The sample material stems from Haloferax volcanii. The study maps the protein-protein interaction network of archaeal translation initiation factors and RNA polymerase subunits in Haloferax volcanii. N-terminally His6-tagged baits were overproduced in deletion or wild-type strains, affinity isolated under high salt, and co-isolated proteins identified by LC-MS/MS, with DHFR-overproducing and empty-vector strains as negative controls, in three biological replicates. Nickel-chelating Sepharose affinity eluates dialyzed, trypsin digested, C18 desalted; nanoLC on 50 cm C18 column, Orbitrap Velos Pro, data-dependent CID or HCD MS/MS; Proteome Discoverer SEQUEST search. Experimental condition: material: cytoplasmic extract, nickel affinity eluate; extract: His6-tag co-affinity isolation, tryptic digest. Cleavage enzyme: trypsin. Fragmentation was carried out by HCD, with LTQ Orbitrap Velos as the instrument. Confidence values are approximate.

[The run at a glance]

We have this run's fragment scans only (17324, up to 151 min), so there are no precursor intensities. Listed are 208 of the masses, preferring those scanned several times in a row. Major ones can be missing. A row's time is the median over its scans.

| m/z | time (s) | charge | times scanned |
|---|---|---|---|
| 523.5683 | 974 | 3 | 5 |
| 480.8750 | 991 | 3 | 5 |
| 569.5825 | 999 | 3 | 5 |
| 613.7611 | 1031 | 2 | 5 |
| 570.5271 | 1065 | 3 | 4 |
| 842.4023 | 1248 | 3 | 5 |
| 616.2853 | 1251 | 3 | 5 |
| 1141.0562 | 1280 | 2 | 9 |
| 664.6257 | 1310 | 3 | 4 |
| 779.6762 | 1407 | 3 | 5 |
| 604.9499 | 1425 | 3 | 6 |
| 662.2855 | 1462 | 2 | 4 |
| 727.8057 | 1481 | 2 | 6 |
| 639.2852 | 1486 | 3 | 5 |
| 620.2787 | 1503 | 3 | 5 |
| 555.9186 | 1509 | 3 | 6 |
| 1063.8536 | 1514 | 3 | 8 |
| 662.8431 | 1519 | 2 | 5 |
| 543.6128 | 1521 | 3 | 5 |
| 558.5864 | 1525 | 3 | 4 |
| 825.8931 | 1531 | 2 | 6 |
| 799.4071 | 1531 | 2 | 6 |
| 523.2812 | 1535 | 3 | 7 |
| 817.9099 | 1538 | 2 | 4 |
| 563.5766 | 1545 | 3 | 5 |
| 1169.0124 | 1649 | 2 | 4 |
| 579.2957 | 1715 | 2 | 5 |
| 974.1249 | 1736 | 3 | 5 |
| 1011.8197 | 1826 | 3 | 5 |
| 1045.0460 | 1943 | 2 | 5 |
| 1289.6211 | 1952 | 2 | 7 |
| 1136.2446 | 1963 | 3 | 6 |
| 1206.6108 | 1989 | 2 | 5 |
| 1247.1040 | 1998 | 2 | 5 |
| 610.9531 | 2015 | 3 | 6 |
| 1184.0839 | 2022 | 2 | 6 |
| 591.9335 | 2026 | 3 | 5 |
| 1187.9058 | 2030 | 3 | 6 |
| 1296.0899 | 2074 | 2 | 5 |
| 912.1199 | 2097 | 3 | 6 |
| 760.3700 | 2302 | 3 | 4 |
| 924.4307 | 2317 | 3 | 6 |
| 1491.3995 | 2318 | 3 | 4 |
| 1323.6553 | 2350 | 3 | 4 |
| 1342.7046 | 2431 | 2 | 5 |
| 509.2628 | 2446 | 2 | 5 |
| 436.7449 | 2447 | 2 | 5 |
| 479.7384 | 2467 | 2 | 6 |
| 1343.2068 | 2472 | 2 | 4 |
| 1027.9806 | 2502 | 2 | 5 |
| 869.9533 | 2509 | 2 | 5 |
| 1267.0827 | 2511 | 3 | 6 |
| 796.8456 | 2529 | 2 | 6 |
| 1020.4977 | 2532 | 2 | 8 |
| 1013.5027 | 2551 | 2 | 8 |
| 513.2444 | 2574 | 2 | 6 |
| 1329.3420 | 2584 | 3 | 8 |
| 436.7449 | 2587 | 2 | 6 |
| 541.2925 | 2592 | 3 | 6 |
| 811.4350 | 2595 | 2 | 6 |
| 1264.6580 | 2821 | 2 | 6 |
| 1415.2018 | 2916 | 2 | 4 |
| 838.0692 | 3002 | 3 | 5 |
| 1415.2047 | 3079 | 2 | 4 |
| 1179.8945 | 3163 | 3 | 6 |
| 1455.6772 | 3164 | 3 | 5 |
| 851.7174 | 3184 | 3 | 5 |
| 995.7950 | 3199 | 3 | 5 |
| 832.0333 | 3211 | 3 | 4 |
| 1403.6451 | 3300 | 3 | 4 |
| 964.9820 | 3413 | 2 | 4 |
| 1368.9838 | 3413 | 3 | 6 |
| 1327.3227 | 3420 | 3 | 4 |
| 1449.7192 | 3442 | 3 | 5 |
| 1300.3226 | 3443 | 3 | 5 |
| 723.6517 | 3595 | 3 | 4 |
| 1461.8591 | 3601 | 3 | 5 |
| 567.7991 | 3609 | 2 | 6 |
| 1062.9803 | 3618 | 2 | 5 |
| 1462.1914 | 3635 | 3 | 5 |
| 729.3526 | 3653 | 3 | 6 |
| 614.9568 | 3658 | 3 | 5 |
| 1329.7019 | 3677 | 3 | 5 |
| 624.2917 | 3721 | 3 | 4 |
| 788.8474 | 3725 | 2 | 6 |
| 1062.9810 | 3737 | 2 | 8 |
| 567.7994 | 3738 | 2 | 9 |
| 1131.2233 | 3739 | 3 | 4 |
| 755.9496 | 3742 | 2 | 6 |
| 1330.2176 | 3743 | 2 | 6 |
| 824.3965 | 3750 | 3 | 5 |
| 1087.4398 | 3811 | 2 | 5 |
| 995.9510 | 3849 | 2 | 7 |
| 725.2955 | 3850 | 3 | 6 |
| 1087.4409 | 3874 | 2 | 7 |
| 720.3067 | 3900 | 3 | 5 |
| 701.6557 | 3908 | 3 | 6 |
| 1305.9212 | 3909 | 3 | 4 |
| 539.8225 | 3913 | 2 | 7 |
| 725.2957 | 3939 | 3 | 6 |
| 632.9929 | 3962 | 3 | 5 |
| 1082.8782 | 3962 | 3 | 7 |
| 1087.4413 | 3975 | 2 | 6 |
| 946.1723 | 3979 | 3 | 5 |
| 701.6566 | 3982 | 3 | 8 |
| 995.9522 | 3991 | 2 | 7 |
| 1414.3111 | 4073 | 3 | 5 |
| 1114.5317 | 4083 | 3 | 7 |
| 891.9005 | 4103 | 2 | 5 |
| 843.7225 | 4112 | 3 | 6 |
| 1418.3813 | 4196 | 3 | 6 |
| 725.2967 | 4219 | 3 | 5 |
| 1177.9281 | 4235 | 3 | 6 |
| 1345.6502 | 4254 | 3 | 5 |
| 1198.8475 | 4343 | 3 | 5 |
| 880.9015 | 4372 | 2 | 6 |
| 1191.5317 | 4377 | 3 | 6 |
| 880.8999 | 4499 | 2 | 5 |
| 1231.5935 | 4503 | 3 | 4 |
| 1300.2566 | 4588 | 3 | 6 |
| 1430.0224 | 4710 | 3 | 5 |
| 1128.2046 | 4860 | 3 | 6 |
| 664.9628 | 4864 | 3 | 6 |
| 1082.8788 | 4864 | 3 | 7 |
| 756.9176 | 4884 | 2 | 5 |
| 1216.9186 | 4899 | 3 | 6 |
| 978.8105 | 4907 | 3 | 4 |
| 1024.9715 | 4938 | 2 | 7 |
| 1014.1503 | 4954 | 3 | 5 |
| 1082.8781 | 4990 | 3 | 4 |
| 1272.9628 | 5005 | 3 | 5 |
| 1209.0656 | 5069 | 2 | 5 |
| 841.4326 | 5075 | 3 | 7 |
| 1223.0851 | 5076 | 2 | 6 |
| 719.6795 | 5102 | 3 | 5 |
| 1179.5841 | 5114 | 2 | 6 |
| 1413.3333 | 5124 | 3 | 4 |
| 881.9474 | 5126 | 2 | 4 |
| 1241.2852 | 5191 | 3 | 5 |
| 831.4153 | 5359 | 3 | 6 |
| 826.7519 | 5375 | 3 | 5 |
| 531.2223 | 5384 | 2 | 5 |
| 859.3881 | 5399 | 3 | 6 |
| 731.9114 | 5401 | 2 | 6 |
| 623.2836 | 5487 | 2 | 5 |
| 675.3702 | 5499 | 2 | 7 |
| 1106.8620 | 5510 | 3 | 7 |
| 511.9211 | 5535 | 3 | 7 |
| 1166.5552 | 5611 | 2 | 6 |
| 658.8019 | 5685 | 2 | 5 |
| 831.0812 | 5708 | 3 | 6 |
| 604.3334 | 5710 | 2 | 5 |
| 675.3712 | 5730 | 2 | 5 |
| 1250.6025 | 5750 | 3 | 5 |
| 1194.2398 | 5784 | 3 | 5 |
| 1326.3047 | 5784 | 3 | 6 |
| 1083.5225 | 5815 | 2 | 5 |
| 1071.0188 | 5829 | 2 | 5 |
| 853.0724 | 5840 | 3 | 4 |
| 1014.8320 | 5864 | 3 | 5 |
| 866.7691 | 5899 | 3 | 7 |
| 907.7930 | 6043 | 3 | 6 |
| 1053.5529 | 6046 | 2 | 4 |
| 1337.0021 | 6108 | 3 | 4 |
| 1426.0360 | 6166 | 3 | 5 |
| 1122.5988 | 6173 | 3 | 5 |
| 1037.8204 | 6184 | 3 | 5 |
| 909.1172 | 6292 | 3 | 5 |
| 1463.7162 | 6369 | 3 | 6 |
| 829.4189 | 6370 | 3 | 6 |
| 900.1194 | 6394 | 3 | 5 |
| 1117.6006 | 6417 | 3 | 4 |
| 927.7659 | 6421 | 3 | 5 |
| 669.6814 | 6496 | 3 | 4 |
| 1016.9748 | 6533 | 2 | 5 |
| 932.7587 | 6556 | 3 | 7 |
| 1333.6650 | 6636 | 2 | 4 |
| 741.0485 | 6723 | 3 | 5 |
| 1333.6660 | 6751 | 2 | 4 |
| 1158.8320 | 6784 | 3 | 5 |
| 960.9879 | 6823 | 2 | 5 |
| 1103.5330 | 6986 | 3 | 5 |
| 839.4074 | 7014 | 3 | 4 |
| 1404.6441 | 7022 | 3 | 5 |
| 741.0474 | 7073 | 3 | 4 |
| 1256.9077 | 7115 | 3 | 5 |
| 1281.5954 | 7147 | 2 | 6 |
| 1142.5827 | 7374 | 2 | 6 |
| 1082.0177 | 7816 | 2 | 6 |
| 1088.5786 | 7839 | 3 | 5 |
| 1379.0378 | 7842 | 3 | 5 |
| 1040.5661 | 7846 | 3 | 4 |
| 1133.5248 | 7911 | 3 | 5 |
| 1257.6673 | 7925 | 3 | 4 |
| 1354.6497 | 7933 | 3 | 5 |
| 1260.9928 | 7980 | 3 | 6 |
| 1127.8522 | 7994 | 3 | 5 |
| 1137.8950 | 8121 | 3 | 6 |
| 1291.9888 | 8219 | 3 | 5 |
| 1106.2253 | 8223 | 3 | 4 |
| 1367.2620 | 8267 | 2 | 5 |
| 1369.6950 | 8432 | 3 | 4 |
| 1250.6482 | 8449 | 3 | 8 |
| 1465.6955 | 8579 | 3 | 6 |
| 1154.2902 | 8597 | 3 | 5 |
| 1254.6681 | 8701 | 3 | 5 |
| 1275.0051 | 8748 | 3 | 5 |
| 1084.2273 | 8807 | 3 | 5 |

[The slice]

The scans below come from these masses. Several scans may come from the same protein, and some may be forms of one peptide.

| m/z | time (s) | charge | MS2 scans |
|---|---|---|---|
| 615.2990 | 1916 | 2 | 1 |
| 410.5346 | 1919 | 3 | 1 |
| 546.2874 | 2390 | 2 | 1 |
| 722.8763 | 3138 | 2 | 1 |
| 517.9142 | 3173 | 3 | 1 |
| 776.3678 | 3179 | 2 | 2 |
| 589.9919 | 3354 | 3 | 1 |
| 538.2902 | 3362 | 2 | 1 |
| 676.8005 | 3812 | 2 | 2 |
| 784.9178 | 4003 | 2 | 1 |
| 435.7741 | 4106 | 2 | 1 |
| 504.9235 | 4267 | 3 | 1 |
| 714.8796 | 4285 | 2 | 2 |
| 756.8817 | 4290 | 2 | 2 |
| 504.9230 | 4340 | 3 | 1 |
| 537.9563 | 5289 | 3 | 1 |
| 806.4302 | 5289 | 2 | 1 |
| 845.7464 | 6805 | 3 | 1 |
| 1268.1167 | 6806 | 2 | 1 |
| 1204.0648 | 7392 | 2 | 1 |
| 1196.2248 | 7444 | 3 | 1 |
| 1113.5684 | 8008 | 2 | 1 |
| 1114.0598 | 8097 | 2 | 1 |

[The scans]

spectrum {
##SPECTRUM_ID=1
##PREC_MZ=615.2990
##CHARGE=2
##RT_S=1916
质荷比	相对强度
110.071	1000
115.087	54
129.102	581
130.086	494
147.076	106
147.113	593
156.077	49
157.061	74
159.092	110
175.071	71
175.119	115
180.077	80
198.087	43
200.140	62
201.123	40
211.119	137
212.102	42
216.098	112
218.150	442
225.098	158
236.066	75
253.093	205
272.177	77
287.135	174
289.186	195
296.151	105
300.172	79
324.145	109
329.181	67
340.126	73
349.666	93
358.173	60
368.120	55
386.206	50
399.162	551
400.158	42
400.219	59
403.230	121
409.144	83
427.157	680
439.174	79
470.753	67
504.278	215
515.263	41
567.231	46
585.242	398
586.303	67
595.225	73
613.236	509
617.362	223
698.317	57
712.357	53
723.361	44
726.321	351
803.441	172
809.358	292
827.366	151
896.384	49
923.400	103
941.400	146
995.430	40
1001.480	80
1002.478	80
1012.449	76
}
Ion assignments:
147.113,y1+
218.150,y2+
289.186,y3+
403.230,y4+
504.278,y5+
617.362,y6+
803.441,y7+
470.753,y8++
175.071,b2+
427.157,b4+
613.236,b5+
726.321,b6+
827.366,b7+
1012.449,b9+
129.102,y1-H2O+
130.086,y1-NH3+
200.140,y2-H2O+
201.123,y2-NH3+
386.206,y4-NH3+
157.061,b2-H2O+
409.144,b4-H2O+
595.225,b5-H2O+
809.358,b7-H2O+
923.400,b8-H2O+
995.430,b9-NH3+
147.076,a2+
399.162,a4+
585.242,a5+
198.087,int. TN-H2O
216.098,int. TN
225.098,int. DH-CO
253.093,int. DH
272.177,int. WL-CO
287.135,int. TNA
296.151,int. HW-CO
300.172,int. WL
324.145,int. HW
329.181,int. LTN
340.126,int. SDH
358.173,int. TNAA
400.219,int. LTNA
439.174,int. DHW
515.263,int. WLTN
110.071,immonium H
159.092,immonium W
Candidate peptides:
1. SSDHWLTNAAK | confident

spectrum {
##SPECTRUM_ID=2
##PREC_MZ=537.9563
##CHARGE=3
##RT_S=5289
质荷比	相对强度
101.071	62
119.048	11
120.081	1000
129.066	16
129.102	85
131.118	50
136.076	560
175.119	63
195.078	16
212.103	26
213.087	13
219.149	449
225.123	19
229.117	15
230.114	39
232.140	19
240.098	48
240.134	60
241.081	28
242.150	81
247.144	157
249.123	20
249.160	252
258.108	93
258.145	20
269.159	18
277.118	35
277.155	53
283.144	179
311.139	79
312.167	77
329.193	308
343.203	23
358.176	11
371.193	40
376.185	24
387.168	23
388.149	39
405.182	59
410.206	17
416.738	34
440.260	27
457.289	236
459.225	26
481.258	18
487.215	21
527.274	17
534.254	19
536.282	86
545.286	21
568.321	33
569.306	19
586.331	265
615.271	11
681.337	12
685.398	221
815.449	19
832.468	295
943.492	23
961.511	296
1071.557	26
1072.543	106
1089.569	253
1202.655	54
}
Ion assignments:
175.119,y1+
232.140,y2+
329.193,y3+
457.289,y4+
586.331,y5+
685.398,y6+
343.203,y6++
832.468,y7+
416.738,y7++
961.511,y8+
481.258,y8++
1089.569,y9+
545.286,y9++
1202.655,y10+
247.144,b2+
410.206,b3+
312.167,y3-NH3+
440.260,y4-NH3+
568.321,y5-H2O+
569.306,y5-NH3+
815.449,y7-NH3+
943.492,y8-H2O+
1071.557,y9-H2O+
1072.543,y9-NH3+
536.282,y9-H2O++
219.149,a2+
229.117,int. VE
230.114,int. QE-CO
240.098,int. QE-H2O
240.134,int. EK-H2O
242.150,int. IQ
249.123,int. EF-CO
249.160,int. YI-CO
258.108,int. QE
258.145,int. EK
277.118,int. EF
277.155,int. YI
283.144,int. FY-CO
311.139,int. FY
358.176,int. EFV-H2O
371.193,int. IQE
376.185,int. EFV
534.254,int. YIQE
101.071,immonium Q
120.081,immonium F
136.076,immonium Y
Candidate peptides:
1. VFYIQEFVEKPGR | confident

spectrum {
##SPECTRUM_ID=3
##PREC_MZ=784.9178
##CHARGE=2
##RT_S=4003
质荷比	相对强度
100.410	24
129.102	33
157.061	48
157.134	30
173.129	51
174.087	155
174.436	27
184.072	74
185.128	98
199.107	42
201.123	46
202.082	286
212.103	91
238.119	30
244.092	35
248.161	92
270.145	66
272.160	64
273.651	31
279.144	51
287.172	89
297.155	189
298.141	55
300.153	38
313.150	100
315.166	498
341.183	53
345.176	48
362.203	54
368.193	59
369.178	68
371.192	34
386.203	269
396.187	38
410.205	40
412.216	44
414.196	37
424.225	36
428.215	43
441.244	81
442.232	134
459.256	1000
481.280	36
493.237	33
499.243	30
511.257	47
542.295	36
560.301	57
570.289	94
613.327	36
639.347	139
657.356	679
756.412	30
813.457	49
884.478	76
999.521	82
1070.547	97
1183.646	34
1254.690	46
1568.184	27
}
Ion assignments:
248.161,y2+
362.203,y3+
459.256,y4+
560.301,y5+
657.356,y6+
756.412,y7+
813.457,y8+
884.478,y9+
999.521,y10+
1070.547,y11+
1183.646,y12+
1254.690,y13+
202.082,b2+
315.166,b3+
386.203,b4+
129.102,y1-H2O+
345.176,y3-NH3+
441.244,y4-H2O+
442.232,y4-NH3+
542.295,y5-H2O+
639.347,y6-H2O+
184.072,b2-H2O+
297.155,b3-H2O+
298.141,b3-NH3+
368.193,b4-H2O+
369.178,b4-NH3+
481.280,b5-H2O+
174.087,a2+
287.172,a3+
157.134,int. LA-CO
173.129,int. SL-CO
185.128,int. LA
199.107,int. PT
201.123,int. SL
212.103,int. PN
244.092,int. DAG
272.160,int. SLA
300.153,int. LAD
313.150,int. TPN
371.192,int. ALAD
410.205,int. PTPN
414.196,int. TPNT
Candidate peptides:
1. NSLALADAGVPTPNTK | confident

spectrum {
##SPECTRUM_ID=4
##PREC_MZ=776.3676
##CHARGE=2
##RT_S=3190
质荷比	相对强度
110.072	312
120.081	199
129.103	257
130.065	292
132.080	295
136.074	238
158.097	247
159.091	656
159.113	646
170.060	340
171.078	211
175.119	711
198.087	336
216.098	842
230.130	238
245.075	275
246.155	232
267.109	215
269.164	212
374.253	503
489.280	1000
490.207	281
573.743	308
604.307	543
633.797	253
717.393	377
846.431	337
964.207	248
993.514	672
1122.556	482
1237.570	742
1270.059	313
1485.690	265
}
Ion assignments:
374.253,y3+
489.280,y4+
604.307,y5+
717.393,y6+
846.431,y7+
993.514,y8+
1122.556,y9+
1237.570,y10+
216.098,b3+
129.103,y1-H2O+
198.087,b3-H2O+
120.081,immonium F
Candidate peptides:
1. GASVDEFELDDRAK | confident

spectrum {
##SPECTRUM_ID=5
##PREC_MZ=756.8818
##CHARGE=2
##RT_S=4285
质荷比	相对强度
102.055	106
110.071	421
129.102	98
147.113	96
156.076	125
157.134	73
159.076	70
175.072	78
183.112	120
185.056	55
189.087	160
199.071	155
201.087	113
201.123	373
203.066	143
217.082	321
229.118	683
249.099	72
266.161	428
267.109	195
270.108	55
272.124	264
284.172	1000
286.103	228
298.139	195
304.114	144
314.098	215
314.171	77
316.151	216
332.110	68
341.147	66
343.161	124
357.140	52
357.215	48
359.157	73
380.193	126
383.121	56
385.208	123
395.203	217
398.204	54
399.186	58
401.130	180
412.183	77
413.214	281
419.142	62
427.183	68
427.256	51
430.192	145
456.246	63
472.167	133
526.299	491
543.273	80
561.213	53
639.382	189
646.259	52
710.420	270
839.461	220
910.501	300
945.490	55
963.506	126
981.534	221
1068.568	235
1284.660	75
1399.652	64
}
Ion assignments:
147.113,y1+
284.172,y2+
413.214,y3+
526.299,y4+
639.382,y5+
710.420,y6+
839.461,y7+
910.501,y8+
981.534,y9+
1068.568,y10+
229.118,b2+
316.151,b3+
129.102,y1-H2O+
266.161,y2-H2O+
395.203,y3-H2O+
298.139,b3-H2O+
427.183,b4-H2O+
201.123,a2+
159.076,int. SA
175.072,int. DS-CO
185.056,int. DS-H2O
189.087,int. SE-CO
199.071,int. SE-H2O
201.087,int. AE
203.066,int. DS
217.082,int. SE
249.099,int. EH-H2O
267.109,int. EH
272.124,int. AAE
286.103,int. SES-H2O
304.114,int. SES
314.098,int. DSE-H2O
314.171,int. EAI
332.110,int. DSE
343.161,int. AAEA
359.157,int. ESAA
380.193,int. LEH
385.208,int. AEAI
419.142,int. DSES
427.256,int. EAIL
102.055,immonium E
110.071,immonium H
Candidate peptides:
1. IDSESAAEAILEHK | confident

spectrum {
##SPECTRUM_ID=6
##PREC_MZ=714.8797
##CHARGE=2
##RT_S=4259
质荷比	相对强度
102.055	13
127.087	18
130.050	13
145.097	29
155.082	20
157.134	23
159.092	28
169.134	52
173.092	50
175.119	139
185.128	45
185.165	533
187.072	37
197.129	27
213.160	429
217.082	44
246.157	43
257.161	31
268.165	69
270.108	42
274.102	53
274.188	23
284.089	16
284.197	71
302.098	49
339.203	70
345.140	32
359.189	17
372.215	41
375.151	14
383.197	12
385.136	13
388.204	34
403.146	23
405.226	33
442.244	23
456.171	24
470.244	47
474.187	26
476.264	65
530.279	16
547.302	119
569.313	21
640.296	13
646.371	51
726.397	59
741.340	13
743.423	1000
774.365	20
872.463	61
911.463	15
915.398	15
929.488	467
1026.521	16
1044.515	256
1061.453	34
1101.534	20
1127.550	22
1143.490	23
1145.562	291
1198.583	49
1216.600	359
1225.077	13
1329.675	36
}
Ion assignments:
175.119,y1+
274.188,y2+
405.226,y3+
476.264,y4+
547.302,y5+
646.371,y6+
743.423,y7+
372.215,y7++
872.463,y8+
929.488,y9+
1044.515,y10+
1145.562,y11+
1216.600,y12+
1329.675,y13+
213.160,b2+
284.197,b3+
257.161,y2-NH3+
388.204,y3-NH3+
530.279,y5-NH3+
726.397,y7-NH3+
1127.550,y11-H2O+
1198.583,y12-H2O+
185.165,a2+
145.097,int. AT-CO
155.082,int. AT-H2O
157.134,int. LA-CO
169.134,int. PV-CO
173.092,int. AT
185.128,int. LA
187.072,int. GE
197.129,int. PV
217.082,int. TD
268.165,int. PVA
274.102,int. TDG
284.089,int. DGE-H2O
302.098,int. DGE
339.203,int. PVAA
345.140,int. ATDG
403.146,int. TDGE
470.244,int. PVAAM
569.313,int. PVAAMV
102.055,immonium E
Candidate peptides:
1. VLATDGEPVAAMVR | confident

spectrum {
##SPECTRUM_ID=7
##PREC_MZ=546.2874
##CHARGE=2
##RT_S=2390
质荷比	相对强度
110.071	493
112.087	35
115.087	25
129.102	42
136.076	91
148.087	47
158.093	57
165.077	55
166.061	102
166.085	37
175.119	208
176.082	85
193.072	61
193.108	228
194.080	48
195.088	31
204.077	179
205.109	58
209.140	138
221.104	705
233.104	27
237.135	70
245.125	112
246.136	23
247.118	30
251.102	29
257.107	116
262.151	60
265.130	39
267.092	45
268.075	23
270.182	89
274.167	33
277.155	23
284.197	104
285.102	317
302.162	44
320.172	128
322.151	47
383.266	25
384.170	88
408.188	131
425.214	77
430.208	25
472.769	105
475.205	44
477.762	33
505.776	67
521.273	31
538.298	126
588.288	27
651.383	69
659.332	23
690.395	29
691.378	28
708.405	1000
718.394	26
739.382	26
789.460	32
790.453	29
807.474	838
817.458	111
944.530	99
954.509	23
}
Ion assignments:
175.119,y1+
262.151,y2+
425.214,y3+
538.298,y4+
651.383,y5+
708.405,y6+
807.474,y7+
944.530,y8+
472.769,y8++
285.102,b2+
384.170,b3+
158.093,y1-NH3+
245.125,y2-NH3+
408.188,y3-NH3+
521.273,y4-NH3+
690.395,y6-H2O+
691.378,y6-NH3+
789.460,y7-H2O+
790.453,y7-NH3+
221.104,b2-CH4SO+
267.092,b2-H2O+
320.172,b3-CH4SO+
257.107,a2+
209.140,int. HV-CO
237.135,int. HV
251.102,int. YS
270.182,int. VGL
277.155,int. LY
284.197,int. GLL
383.266,int. VGLL
110.071,immonium H
112.087,immonium R-NH3
136.076,immonium Y
Candidate peptides:
1. M[Oxidation]HVGLLYSR | confident

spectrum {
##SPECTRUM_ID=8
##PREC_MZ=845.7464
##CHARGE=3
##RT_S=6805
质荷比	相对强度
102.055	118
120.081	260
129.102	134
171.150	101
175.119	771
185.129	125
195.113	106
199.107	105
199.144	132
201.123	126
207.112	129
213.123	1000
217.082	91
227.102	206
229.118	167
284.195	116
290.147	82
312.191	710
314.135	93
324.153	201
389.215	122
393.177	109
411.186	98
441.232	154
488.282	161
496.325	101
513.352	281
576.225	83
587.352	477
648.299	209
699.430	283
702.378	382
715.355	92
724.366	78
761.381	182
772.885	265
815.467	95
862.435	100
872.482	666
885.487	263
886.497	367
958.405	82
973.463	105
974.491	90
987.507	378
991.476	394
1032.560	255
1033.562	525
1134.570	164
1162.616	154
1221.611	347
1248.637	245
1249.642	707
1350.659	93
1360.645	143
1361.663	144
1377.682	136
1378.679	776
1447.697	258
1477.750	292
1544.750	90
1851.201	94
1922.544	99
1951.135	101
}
Ion assignments:
175.119,y1+
290.147,y2+
389.215,y3+
195.113,y3++
488.282,y4+
587.352,y5+
702.378,y6+
815.467,y7+
872.482,y8+
987.507,y9+
1134.570,y10+
1221.611,y11+
1350.659,y12+
1447.697,y13+
724.366,y13++
1544.750,y14+
772.885,y14++
648.299,b5+
761.381,b6+
862.435,b7+
991.476,b8+
715.355,y13-H2O++
973.463,b8-H2O+
314.135,int. PES
324.153,int. EPP
411.186,int. PPES
441.232,int. LTEP
102.055,immonium E
120.081,immonium F
Candidate peptides:
1. KEQFDLTEPPESFDGLDVVVDR | confident

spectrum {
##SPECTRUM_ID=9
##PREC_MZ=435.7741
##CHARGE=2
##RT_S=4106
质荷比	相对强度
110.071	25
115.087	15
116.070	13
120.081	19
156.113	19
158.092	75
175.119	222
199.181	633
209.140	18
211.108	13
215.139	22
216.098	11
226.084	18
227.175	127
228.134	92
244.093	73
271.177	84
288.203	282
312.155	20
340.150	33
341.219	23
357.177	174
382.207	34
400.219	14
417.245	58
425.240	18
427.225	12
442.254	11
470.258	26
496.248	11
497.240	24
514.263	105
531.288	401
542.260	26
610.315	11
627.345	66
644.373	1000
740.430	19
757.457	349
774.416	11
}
Ion assignments:
175.119,y1+
288.203,y2+
417.245,y3+
531.288,y4+
644.373,y5+
757.457,y6+
227.175,b2+
158.092,y1-NH3+
271.177,y2-NH3+
400.219,y3-NH3+
514.263,y4-NH3+
627.345,y5-NH3+
740.430,y6-NH3+
199.181,a2+
216.098,int. NE-CO
226.084,int. NE-H2O
228.134,int. LN
244.093,int. NE
341.219,int. LLN
357.177,int. LNE
470.258,int. LLNE
Candidate peptides:
1. LLLNELR | confident

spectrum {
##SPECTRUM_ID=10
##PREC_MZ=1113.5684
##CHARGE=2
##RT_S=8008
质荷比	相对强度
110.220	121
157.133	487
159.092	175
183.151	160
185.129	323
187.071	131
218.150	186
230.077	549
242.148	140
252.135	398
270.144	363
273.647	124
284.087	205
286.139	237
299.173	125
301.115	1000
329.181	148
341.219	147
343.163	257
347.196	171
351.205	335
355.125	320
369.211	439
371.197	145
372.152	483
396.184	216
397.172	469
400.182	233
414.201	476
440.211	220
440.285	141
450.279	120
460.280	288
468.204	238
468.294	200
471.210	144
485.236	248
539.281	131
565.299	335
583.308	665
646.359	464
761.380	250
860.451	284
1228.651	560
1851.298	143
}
Ion assignments:
218.150,y2+
347.196,y3+
460.280,y4+
646.359,y5+
761.380,y6+
860.451,y7+
1228.651,y11+
185.129,b2+
299.173,b3+
414.201,b4+
485.236,b5+
329.181,y3-H2O+
396.184,b4-H2O+
397.172,b4-NH3+
468.204,b5-NH3+
157.133,a2+
252.135,int. PAT-H2O
270.144,int. PAT
286.139,int. DAV
301.115,int. NDA
343.163,int. LND
369.211,int. VPAT
400.182,int. NDAV
583.308,int. PATVVD
159.092,immonium W
Candidate peptides:
1. ALNDAVEADVPATVVDWLEAK | confident

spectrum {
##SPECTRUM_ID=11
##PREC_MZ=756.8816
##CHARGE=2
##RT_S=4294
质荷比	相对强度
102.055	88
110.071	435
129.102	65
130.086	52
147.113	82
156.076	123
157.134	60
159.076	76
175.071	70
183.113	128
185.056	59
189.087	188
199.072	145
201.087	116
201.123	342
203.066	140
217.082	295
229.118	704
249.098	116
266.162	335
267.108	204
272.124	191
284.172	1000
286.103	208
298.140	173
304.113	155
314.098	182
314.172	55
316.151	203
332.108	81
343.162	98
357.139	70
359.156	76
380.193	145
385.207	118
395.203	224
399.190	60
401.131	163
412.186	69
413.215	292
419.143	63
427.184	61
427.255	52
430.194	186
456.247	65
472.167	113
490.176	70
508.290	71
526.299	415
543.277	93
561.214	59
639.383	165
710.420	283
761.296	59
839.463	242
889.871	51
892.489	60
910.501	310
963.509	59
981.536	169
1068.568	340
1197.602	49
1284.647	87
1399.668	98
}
Same precursor as scan 5 and at about the same time. Recurring here: scan 5's y3+, y4+, y5+, y6+, y7+, y8+, y9+ and y10+.
Ion assignments:
147.113,y1+
284.172,y2+
413.215,y3+
526.299,y4+
639.383,y5+
710.420,y6+
839.463,y7+
910.501,y8+
981.536,y9+
1068.568,y10+
1197.602,y11+
1284.647,y12+
1399.668,y13+
229.118,b2+
316.151,b3+
129.102,y1-H2O+
130.086,y1-NH3+
266.162,y2-H2O+
395.203,y3-H2O+
508.290,y4-H2O+
892.489,y8-H2O+
298.140,b3-H2O+
427.184,b4-H2O+
201.123,a2+
159.076,int. SA
175.071,int. DS-CO
185.056,int. DS-H2O
189.087,int. SE-CO
199.072,int. SE-H2O
201.087,int. AE
203.066,int. DS
217.082,int. SE
249.098,int. EH-H2O
267.108,int. EH
272.124,int. AAE
286.103,int. SES-H2O
304.113,int. SES
314.098,int. DSE-H2O
314.172,int. EAI
332.108,int. DSE
343.162,int. AAEA
359.156,int. ESAA
380.193,int. LEH
385.207,int. AEAI
419.143,int. DSES
427.255,int. EAIL
102.055,immonium E
110.071,immonium H
Candidate peptides:
1. IDSESAAEAILEHK | confident

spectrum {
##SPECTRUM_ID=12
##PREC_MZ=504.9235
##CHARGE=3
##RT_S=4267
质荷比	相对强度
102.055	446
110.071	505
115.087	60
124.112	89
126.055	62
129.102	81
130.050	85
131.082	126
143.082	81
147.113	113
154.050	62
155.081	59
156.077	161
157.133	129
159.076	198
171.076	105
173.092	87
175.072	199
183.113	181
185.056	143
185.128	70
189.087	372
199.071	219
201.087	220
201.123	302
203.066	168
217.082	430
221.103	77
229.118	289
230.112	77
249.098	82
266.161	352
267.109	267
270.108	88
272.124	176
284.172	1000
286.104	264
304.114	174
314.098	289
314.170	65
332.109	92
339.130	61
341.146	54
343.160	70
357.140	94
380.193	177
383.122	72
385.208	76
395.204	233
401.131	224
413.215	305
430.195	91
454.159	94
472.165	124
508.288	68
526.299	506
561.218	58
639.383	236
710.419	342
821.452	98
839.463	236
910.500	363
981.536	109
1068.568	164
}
The same neutral mass as scan 11, at another charge and at about the same time. Shared peaks include scan 11's y3+, y4+, y5+, y6+, y7+, y8+, y9+ and y10+.
Ion assignments:
147.113,y1+
284.172,y2+
413.215,y3+
526.299,y4+
639.383,y5+
710.419,y6+
839.463,y7+
910.500,y8+
981.536,y9+
1068.568,y10+
229.118,b2+
129.102,y1-H2O+
266.161,y2-H2O+
395.204,y3-H2O+
508.288,y4-H2O+
821.452,y7-H2O+
201.123,a2+
115.087,int. AA-CO
131.082,int. SA-CO
143.082,int. AA
157.133,int. AI-CO
159.076,int. SA
173.092,int. AE-CO
175.072,int. DS-CO
185.056,int. DS-H2O
185.128,int. AI
189.087,int. SE-CO
199.071,int. SE-H2O
201.087,int. AE
203.066,int. DS
217.082,int. SE
230.112,int. SAA
249.098,int. EH-H2O
267.109,int. EH
272.124,int. AAE
286.104,int. SES-H2O
304.114,int. SES
314.098,int. DSE-H2O
314.170,int. EAI
332.109,int. DSE
343.160,int. AAEA
380.193,int. LEH
385.208,int. AEAI
102.055,immonium E
110.071,immonium H
Candidate peptides:
1. IDSESAAEAILEHK | confident

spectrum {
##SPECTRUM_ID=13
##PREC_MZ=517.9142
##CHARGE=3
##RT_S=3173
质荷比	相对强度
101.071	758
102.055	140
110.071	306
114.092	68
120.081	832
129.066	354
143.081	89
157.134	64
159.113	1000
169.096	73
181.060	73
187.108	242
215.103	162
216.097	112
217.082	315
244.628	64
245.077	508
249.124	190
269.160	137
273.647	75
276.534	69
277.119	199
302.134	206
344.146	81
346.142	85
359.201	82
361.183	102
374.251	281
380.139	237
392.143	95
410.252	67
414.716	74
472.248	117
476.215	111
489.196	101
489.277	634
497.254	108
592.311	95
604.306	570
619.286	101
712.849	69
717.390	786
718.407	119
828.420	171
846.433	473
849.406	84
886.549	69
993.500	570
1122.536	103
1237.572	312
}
Same neutral mass as scan 4, at another charge and at about the same time. Recurring here: that scan's y3+, y4+, y5+, y6+, y7+, y8+, y9+ and y10+.
Ion assignments:
374.251,y3+
489.277,y4+
604.306,y5+
717.390,y6+
359.201,y6++
846.433,y7+
993.500,y8+
497.254,y8++
1122.536,y9+
1237.572,y10+
619.286,y10++
129.066,b2+
216.097,b3+
472.248,y4-NH3+
828.420,y7-H2O+
414.716,y7-H2O++
101.071,a2+
159.113,int. SV-CO
169.096,int. SV-H2O
187.108,int. SV
215.103,int. VD
217.082,int. DE-CO
245.077,int. DE
249.124,int. EF-CO
277.119,int. EF
302.134,int. SVD
344.146,int. VDE
392.143,int. DEF
102.055,immonium E
120.081,immonium F
Candidate peptides:
1. GASVDEFELDDRAK | confident

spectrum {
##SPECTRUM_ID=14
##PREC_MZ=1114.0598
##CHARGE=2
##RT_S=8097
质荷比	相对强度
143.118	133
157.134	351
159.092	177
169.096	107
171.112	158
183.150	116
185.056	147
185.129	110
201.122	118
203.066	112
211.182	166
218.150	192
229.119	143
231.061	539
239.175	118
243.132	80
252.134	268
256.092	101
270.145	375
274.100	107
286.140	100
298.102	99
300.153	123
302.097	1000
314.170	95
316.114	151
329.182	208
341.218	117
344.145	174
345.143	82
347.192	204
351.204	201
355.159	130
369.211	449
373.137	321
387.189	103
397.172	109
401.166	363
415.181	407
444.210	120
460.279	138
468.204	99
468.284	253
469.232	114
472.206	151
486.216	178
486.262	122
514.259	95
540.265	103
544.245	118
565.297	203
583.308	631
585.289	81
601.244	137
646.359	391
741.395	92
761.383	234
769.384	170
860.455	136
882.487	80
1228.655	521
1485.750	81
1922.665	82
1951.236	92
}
Compared with scan 10, the neutral mass is about 0.98 Da heavier. Recurring here: that scan's b2+, y2+, y3+, y4+, y5+, y6+, y7+ and y11+. Shifted by that mass: scan 10's b3+ to 300.153, b4+ to 415.181, b5+ to 486.216.
Ion assignments:
218.150,y2+
347.192,y3+
460.279,y4+
646.359,y5+
761.383,y6+
860.455,y7+
1228.655,y11+
185.129,b2+
300.153,b3+
415.181,b4+
486.216,b5+
585.289,b6+
201.122,y2-NH3+
329.182,y3-H2O+
397.172,b4-H2O+
468.204,b5-H2O+
157.134,a2+
387.189,a4+
252.134,int. PAT-H2O
270.145,int. PAT
286.140,int. DAV
298.102,int. EAD-H2O
302.097,int. N[Deamidated]DA
314.170,int. VVD
316.114,int. EAD
344.145,int. LN[Deamidated]D
369.211,int. VPAT
401.166,int. N[Deamidated]DAV
468.284,int. PATVV
583.308,int. PATVVD
159.092,immonium W
Candidate peptides:
1. ALN[Deamidated]DAVEADVPATVVDWLEAK | confident

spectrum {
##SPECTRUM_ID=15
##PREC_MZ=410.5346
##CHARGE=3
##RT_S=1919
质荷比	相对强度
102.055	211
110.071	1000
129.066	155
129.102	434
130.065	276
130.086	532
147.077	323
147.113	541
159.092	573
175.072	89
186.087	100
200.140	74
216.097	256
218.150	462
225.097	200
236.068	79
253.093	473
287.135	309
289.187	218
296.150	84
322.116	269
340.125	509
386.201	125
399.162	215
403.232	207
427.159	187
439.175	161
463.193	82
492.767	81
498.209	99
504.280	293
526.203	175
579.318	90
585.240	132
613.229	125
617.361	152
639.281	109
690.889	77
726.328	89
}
The same neutral mass as scan 1, in a different charge state and at about the same time. The peaks in common include scan 1's b4+, b6+, y1+, y2+, y3+, y4+, y5+ and y6+.
Ion assignments:
147.113,y1+
218.150,y2+
289.187,y3+
403.232,y4+
504.280,y5+
617.361,y6+
175.072,b2+
427.159,b4+
726.328,b6+
129.102,y1-H2O+
130.086,y1-NH3+
200.140,y2-H2O+
386.201,y4-NH3+
498.209,b9-NH3++
147.077,a2+
399.162,a4+
186.087,int. NA
216.097,int. TN
225.097,int. DH-CO
253.093,int. DH
287.135,int. TNA
322.116,int. SDH-H2O
340.125,int. SDH
439.175,int. DHW
526.203,int. SDHW
110.071,immonium H
159.092,immonium W
Candidate peptides:
1. SSDHWLTNAAK | confident

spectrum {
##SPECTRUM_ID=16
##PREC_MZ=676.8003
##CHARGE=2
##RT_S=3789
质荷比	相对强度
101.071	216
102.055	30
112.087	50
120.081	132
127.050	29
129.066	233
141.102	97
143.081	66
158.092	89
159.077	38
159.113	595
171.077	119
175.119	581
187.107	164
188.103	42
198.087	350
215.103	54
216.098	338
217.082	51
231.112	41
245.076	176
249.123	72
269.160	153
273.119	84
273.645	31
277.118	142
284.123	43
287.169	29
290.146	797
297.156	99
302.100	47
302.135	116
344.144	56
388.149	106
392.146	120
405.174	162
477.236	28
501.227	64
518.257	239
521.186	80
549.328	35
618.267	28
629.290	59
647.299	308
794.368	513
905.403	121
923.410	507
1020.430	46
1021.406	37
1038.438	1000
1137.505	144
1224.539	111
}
Against scan 4, this peptide measures about 199.13 Da lighter. The peaks in common include scan 4's b3+. Moved by the same mass: that scan's y3+ to 175.119 (y1+ here), y4+ to 290.146 (y2+ here), y5+ to 405.174 (y3+ here), y6+ to 518.257 (y4+ here), y7+ to 647.299 (y5+ here).
Ion assignments:
175.119,y1+
290.146,y2+
405.174,y3+
518.257,y4+
647.299,y5+
794.368,y6+
923.410,y7+
1038.438,y8+
1137.505,y9+
1224.539,y10+
129.066,b2+
216.098,b3+
158.092,y1-NH3+
273.119,y2-NH3+
388.149,y3-NH3+
501.227,y4-NH3+
629.290,y5-H2O+
905.403,y7-H2O+
1020.430,y8-H2O+
1021.406,y8-NH3+
198.087,b3-H2O+
297.156,b4-H2O+
101.071,a2+
188.103,a3+
159.077,int. AS
159.113,int. SV-CO
187.107,int. SV
215.103,int. VD
217.082,int. DE-CO
245.076,int. DE
249.123,int. EF-CO
277.118,int. EF
284.123,int. SVD-H2O
302.135,int. SVD
344.144,int. VDE
392.146,int. DEF
521.186,int. DEFE
102.055,immonium E
112.087,immonium R-NH3
120.081,immonium F
Candidate peptides:
1. GASVDEFELDDR | confident

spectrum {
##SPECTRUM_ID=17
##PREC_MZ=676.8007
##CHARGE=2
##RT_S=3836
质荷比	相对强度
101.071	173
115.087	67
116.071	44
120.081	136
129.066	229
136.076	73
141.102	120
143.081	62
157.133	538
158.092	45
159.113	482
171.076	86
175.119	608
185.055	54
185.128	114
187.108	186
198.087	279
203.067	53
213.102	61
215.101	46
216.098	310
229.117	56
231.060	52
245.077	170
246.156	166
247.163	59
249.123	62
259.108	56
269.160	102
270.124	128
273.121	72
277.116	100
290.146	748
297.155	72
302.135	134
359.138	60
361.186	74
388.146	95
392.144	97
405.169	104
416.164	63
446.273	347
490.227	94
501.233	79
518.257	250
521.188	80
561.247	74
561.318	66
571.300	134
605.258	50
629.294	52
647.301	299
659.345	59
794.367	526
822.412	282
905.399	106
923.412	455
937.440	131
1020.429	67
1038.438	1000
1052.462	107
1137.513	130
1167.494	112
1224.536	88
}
Same precursor as scan 16. The peaks in common include that scan's y3+, y4+, y5+, y6+, y7+, y8+, y9+ and y10+.
Ion assignments:
175.119,y1+
290.146,y2+
405.169,y3+
518.257,y4+
647.301,y5+
794.367,y6+
923.412,y7+
1038.438,y8+
1137.513,y9+
1224.536,y10+
129.066,b2+
216.098,b3+
158.092,y1-NH3+
273.121,y2-NH3+
388.146,y3-NH3+
501.233,y4-NH3+
629.294,y5-H2O+
905.399,y7-H2O+
1020.429,y8-H2O+
198.087,b3-H2O+
297.155,b4-H2O+
101.071,a2+
159.113,int. SV-CO
187.108,int. SV
203.067,int. DD-CO
215.101,int. VD
229.117,int. LD
231.060,int. DD
245.077,int. DE
249.123,int. EF-CO
259.108,int. EF-H2O
277.116,int. EF
302.135,int. SVD
392.144,int. DEF
521.188,int. DEFE
120.081,immonium F
Candidate peptides:
1. GASVDEFELDDR | confident

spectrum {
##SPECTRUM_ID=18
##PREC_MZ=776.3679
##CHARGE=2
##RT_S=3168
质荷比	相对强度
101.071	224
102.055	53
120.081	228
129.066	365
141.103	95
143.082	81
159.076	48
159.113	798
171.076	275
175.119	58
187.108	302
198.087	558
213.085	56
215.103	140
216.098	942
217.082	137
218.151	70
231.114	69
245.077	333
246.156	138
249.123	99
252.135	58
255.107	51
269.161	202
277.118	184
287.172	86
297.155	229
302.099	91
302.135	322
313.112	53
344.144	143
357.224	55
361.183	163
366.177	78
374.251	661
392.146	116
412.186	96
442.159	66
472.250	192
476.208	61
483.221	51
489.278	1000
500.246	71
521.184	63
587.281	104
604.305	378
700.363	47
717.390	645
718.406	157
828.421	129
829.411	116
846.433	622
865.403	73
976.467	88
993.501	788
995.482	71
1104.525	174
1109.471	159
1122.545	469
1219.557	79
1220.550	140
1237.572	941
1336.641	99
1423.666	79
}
The same neutral mass as scan 13, in a different charge state and at about the same time. The peaks in common include scan 13's y3+, y4+, y5+, y6+, y7+, y8+, y9+ and y10+.
Ion assignments:
218.151,y2+
374.251,y3+
489.278,y4+
604.305,y5+
717.390,y6+
846.433,y7+
993.501,y8+
1122.545,y9+
1237.572,y10+
1336.641,y11+
1423.666,y12+
129.066,b2+
216.098,b3+
357.224,y3-NH3+
472.250,y4-NH3+
587.281,y5-NH3+
700.363,y6-NH3+
828.421,y7-H2O+
829.411,y7-NH3+
976.467,y8-NH3+
1104.525,y9-H2O+
1219.557,y10-H2O+
1220.550,y10-NH3+
198.087,b3-H2O+
297.155,b4-H2O+
412.186,b5-H2O+
101.071,a2+
159.076,int. AS
159.113,int. SV-CO
187.108,int. SV
215.103,int. VD
217.082,int. DE-CO
245.077,int. DE
249.123,int. EF-CO
277.118,int. EF
302.135,int. SVD
344.144,int. VDE
392.146,int. DEF
500.246,int. LDDR
102.055,immonium E
120.081,immonium F
Candidate peptides:
1. GASVDEFELDDRAK | confident

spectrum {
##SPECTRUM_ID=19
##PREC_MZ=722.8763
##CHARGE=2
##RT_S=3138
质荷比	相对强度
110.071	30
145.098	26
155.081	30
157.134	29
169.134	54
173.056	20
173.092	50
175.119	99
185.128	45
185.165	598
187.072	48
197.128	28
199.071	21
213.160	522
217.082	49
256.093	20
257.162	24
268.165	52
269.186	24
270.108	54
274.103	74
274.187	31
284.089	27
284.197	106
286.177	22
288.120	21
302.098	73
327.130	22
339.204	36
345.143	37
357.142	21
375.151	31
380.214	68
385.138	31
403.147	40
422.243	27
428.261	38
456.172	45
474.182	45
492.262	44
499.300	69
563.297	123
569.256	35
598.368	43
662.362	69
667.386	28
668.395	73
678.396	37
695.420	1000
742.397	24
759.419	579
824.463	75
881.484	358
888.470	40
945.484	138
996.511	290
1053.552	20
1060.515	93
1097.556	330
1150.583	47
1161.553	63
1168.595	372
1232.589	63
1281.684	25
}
Against scan 6, the neutral mass is about 15.99 Da heavier. Shared peaks include scan 6's b2+, b3+, y1+ and y2+. Shifted by that mass, divided by the ion's charge: that scan's y4+ to 492.262, y5+ to 563.297, y6+ to 662.362, y7+ to 759.419, y7++ to 380.214.
Ion assignments:
175.119,y1+
274.187,y2+
492.262,y4+
563.297,y5+
662.362,y6+
759.419,y7+
380.214,y7++
888.470,y8+
945.484,y9+
1060.515,y10+
1161.553,y11+
1232.589,y12+
213.160,b2+
284.197,b3+
257.162,y2-NH3+
428.261,y4-CH4SO+
499.300,y5-CH4SO+
598.368,y6-CH4SO+
695.420,y7-CH4SO+
742.397,y7-NH3+
824.463,y8-CH4SO+
881.484,y9-CH4SO+
996.511,y10-CH4SO+
1097.556,y11-CH4SO+
1168.595,y12-CH4SO+
1281.684,y13-CH4SO+
185.165,a2+
145.098,int. AT-CO
155.081,int. AT-H2O
157.134,int. LA-CO
169.134,int. PV-CO
173.056,int. DG
173.092,int. AT
185.128,int. LA
187.072,int. GE
197.128,int. PV
199.071,int. TD-H2O
217.082,int. TD
256.093,int. TDG-H2O
268.165,int. PVA
270.108,int. ATD-H2O
274.103,int. TDG
284.089,int. DGE-H2O
286.177,int. LAT
288.120,int. ATD
302.098,int. DGE
339.204,int. PVAA
345.143,int. ATDG
403.147,int. TDGE
Candidate peptides:
1. VLATDGEPVAAM[Oxidation]VR | confident

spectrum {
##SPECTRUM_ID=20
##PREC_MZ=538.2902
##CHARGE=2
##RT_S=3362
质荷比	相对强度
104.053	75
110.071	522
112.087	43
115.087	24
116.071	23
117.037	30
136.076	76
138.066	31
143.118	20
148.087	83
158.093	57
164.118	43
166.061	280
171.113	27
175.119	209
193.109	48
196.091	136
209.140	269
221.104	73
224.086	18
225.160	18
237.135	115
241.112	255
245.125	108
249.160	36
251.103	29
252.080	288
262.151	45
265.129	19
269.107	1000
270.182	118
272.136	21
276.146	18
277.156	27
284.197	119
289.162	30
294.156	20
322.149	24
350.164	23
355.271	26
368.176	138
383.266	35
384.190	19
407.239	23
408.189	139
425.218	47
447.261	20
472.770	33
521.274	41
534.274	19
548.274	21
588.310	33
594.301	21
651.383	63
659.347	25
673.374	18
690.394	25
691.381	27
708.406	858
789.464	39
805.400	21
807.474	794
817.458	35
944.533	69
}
Relative to scan 7, the neutral mass is about 15.99 Da lighter. Recurring here: that scan's y1+, y2+, y3+, y5+, y6+, y7+, y8+ and y8++. Shifted by that mass: that scan's b2+ to 269.107, b3+ to 368.176.
Ion assignments:
175.119,y1+
262.151,y2+
425.218,y3+
651.383,y5+
708.406,y6+
807.474,y7+
944.533,y8+
472.770,y8++
269.107,b2+
368.176,b3+
158.093,y1-NH3+
245.125,y2-NH3+
408.189,y3-NH3+
521.274,y4-NH3+
690.394,y6-H2O+
691.381,y6-NH3+
789.464,y7-H2O+
350.164,b3-H2O+
241.112,a2+
143.118,int. GL-CO
171.113,int. GL
209.140,int. HV-CO
237.135,int. HV
249.160,int. LY-CO
251.103,int. YS
270.182,int. VGL
277.156,int. LY
284.197,int. GLL
294.156,int. HVG
383.266,int. VGLL
407.239,int. HVGL
447.261,int. GLLY
104.053,immonium M
110.071,immonium H
112.087,immonium R-NH3
136.076,immonium Y
Candidate peptides:
1. MHVGLLYSR | confident

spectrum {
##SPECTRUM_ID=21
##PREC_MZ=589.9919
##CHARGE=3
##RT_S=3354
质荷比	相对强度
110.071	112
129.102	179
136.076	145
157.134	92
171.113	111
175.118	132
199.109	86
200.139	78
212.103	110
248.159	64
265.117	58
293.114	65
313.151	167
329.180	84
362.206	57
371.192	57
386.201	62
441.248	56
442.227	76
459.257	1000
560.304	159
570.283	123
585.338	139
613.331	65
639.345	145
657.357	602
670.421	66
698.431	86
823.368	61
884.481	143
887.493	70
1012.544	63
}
Relative to scan 3, this peptide measures about 199.13 Da heavier. Recurring here: that scan's y2+, y3+, y4+, y5+ and y6+. Shifted by that mass: that scan's b4+ to 585.338 (b6+ here).
Ion assignments:
248.159,y2+
362.206,y3+
459.257,y4+
560.304,y5+
657.357,y6+
329.180,y6++
200.139,b2+
585.338,b6+
698.431,b7+
884.481,b9+
1012.544,b11+
129.102,y1-H2O+
441.248,y4-H2O+
442.227,y4-NH3+
639.345,y6-H2O+
670.421,a7+
171.113,int. PT-CO
199.109,int. PT
212.103,int. PN
313.151,int. TPN
371.192,int. ALAD
386.201,int. NSLA
Candidate peptides:
1. AKNSLALADAGVPTPNTK | confident

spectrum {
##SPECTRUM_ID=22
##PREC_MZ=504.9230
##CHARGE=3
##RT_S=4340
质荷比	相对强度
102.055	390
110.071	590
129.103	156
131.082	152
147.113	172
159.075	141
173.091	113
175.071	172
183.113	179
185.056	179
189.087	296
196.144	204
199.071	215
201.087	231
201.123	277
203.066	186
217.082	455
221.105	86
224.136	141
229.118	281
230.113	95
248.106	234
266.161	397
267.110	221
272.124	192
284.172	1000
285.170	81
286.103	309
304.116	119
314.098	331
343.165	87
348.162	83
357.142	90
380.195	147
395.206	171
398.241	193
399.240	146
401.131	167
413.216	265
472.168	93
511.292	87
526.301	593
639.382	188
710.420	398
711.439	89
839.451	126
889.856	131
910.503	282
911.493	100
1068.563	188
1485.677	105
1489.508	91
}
The same neutral mass as scan 11, in a different charge state. Shared peaks include that scan's y2+, y3+, y4+, y5+, y6+, y7+, y8+ and y10+.
Ion assignments:
147.113,y1+
284.172,y2+
413.216,y3+
526.301,y4+
639.382,y5+
710.420,y6+
839.451,y7+
910.503,y8+
1068.563,y10+
229.118,b2+
129.103,y1-H2O+
266.161,y2-H2O+
395.206,y3-H2O+
201.123,a2+
230.113,int. SAA
272.124,int. AAE
286.103,int. SES-H2O
304.116,int. SES
380.195,int. LEH
102.055,immonium E
110.071,immonium H
Candidate peptides:
1. IDSESAAEAILEHK | confident

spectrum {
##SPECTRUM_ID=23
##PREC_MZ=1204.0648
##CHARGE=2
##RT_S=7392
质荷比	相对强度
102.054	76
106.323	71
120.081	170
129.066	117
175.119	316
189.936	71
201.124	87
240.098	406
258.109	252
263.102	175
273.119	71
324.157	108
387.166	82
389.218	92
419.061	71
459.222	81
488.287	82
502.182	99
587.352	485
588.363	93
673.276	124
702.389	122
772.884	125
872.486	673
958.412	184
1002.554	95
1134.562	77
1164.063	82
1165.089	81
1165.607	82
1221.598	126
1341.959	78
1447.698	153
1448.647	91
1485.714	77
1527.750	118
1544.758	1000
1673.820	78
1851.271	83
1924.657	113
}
Relative to scan 8, the neutral mass is about 128.10 Da lighter. Shared peaks include that scan's y5+, y6+, y8+, y10+, y11+, y13+, y14+ and y14++.
Ion assignments:
175.119,y1+
389.218,y3+
488.287,y4+
587.352,y5+
702.389,y6+
872.486,y8+
1134.562,y10+
1221.598,y11+
1447.698,y13+
1544.758,y14+
772.884,y14++
1673.820,y15+
258.109,b2+
273.119,y2-NH3+
1527.750,y14-NH3+
240.098,b2-H2O+
387.166,b3-H2O+
102.054,a1+
263.102,int. FD
324.157,int. EPP
120.081,immonium F
Candidate peptides:
1. EQFDLTEPPESFDGLDVVVDR | confident

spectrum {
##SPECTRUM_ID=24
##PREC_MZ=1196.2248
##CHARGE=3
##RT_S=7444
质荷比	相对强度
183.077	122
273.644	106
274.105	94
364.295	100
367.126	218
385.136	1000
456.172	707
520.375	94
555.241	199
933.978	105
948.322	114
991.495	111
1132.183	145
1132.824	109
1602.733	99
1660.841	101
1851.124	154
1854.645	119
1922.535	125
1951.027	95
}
Ion assignments:
183.077,b2+
385.136,b4+
456.172,b5+
555.241,b6+
367.126,b4-H2O+
991.495,b12-H2O+
274.105,int. ASD
Candidate peptides:
1. [Gln->pyro-Glu]-QASDAVGGGLLGVDLMETGDDYTVHEVNHTVEFK | tentative

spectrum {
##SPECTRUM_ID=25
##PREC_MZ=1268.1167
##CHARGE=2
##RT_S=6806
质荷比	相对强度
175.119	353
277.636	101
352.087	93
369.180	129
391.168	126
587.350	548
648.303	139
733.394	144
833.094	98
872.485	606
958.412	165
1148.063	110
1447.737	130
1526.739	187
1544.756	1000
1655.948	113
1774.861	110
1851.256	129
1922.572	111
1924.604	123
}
The same neutral mass as scan 8, at another charge and at about the same time. The peaks in common include scan 8's b5+, y1+, y5+, y8+ and y14+.
Ion assignments:
175.119,y1+
587.350,y5+
872.485,y8+
1544.756,y14+
1774.861,y16+
648.303,b5+
1526.739,y14-H2O+
369.180,b3-NH3+
Candidate peptides:
1. KEQFDLTEPPESFDGLDVVVDR | fairly confident

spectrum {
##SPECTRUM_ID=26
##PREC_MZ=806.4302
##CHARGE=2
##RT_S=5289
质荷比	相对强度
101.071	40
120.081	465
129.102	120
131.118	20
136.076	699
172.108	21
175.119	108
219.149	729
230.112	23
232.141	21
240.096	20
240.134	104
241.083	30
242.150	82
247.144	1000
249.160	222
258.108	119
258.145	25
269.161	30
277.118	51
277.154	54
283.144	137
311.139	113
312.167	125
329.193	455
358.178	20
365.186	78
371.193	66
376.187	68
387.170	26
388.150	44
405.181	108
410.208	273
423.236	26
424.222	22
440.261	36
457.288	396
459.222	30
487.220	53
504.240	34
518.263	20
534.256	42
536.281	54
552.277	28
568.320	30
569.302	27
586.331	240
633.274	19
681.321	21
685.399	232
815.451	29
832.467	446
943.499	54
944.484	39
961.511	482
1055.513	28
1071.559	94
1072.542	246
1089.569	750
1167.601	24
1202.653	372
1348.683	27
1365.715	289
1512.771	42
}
The same neutral mass as scan 2, at another charge and at about the same time. The peaks in common include that scan's y3+, y4+, y5+, y6+, y7+, y8+, y9+ and y10+.
Ion assignments:
175.119,y1+
232.141,y2+
329.193,y3+
457.288,y4+
586.331,y5+
685.399,y6+
832.467,y7+
961.511,y8+
1089.569,y9+
1202.653,y10+
1365.715,y11+
247.144,b2+
410.208,b3+
312.167,y3-NH3+
440.261,y4-NH3+
568.320,y5-H2O+
569.302,y5-NH3+
943.499,y8-H2O+
944.484,y8-NH3+
1071.559,y9-H2O+
1072.542,y9-NH3+
536.281,y9-H2O++
1348.683,y11-NH3+
219.149,a2+
230.112,int. QE-CO
240.096,int. QE-H2O
240.134,int. EK-H2O
242.150,int. IQ
249.160,int. YI-CO
258.108,int. QE
258.145,int. EK
277.118,int. EF
277.154,int. YI
283.144,int. FY-CO
311.139,int. FY
358.178,int. EFV-H2O
371.193,int. IQE
376.187,int. EFV
424.222,int. FYI
518.263,int. IQEF
534.256,int. YIQE
101.071,immonium Q
120.081,immonium F
136.076,immonium Y
Candidate peptides:
1. VFYIQEFVEKPGR | confident

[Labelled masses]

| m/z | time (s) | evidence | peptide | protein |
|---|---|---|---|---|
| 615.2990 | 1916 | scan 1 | SSDHWLTNAAK | RimK family protein (A0A384LCE4) |
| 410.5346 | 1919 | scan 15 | SSDHWLTNAAK | RimK family protein (A0A384LCE4) |
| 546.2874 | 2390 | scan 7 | M[Oxidation]HVGLLYSR | RimK family protein (A0A384LCE4) |
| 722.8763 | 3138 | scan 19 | VLATDGEPVAAM[Oxidation]VR | RimK family protein (A0A384LCE4) |
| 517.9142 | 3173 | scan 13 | GASVDEFELDDRAK | RimK family protein (A0A384LCE4) |
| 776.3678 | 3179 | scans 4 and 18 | GASVDEFELDDRAK | RimK family protein (A0A384LCE4) |
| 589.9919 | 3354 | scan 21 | AKNSLALADAGVPTPNTK | RimK family protein (A0A384LCE4) |
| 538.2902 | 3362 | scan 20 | MHVGLLYSR | RimK family protein (A0A384LCE4) |
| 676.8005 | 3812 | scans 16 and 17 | GASVDEFELDDR | RimK family protein (A0A384LCE4) |
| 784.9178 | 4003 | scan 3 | NSLALADAGVPTPNTK | RimK family protein (A0A384LCE4) |
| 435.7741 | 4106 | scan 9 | LLLNELR | RimK family protein (A0A384LCE4) |
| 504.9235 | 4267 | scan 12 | IDSESAAEAILEHK | RimK family protein (A0A384LCE4) |
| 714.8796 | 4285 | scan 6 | VLATDGEPVAAMVR | RimK family protein (A0A384LCE4) |
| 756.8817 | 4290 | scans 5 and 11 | IDSESAAEAILEHK | RimK family protein (A0A384LCE4) |
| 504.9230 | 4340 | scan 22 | IDSESAAEAILEHK | RimK family protein (A0A384LCE4) |
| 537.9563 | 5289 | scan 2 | VFYIQEFVEKPGR | RimK family protein (A0A384LCE4) |
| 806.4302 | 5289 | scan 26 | VFYIQEFVEKPGR | RimK family protein (A0A384LCE4) |
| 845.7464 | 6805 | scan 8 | KEQFDLTEPPESFDGLDVVVDR | RimK family protein (A0A384LCE4) |
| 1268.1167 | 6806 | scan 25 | KEQFDLTEPPESFDGLDVVVDR | RimK family protein (A0A384LCE4) |
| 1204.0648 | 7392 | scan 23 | EQFDLTEPPESFDGLDVVVDR | RimK family protein (A0A384LCE4) |
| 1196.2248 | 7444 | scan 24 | [Gln->pyro-Glu]-QASDAVGGGLLGVDLMETGDDYTVHEVNHTVEFK (uncertain) | RimK family protein (A0A384LCE4), if the peptide is right |
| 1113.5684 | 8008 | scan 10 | ALNDAVEADVPATVVDWLEAK | RimK family protein (A0A384LCE4) |
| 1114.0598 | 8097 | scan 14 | ALN[Deamidated]DAVEADVPATVVDWLEAK | RimK family protein (A0A384LCE4) |

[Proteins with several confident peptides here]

- Scans 1, 2, 3, 4, 5, 6, 7, 8, 9, 10, 11, 12, 13, 14, 15, 16, 17, 18, 19, 20, 21, 22, 23, 25 and 26: 13 peptides of RimK family protein (C498_18463, A0A384LCE4). These scans cover residues 1-9, 16-22, 35-56, 91-108, 143-156, 166-178, 182-220 and 259-279 of its 291 residues. Scan 24 may belong here too.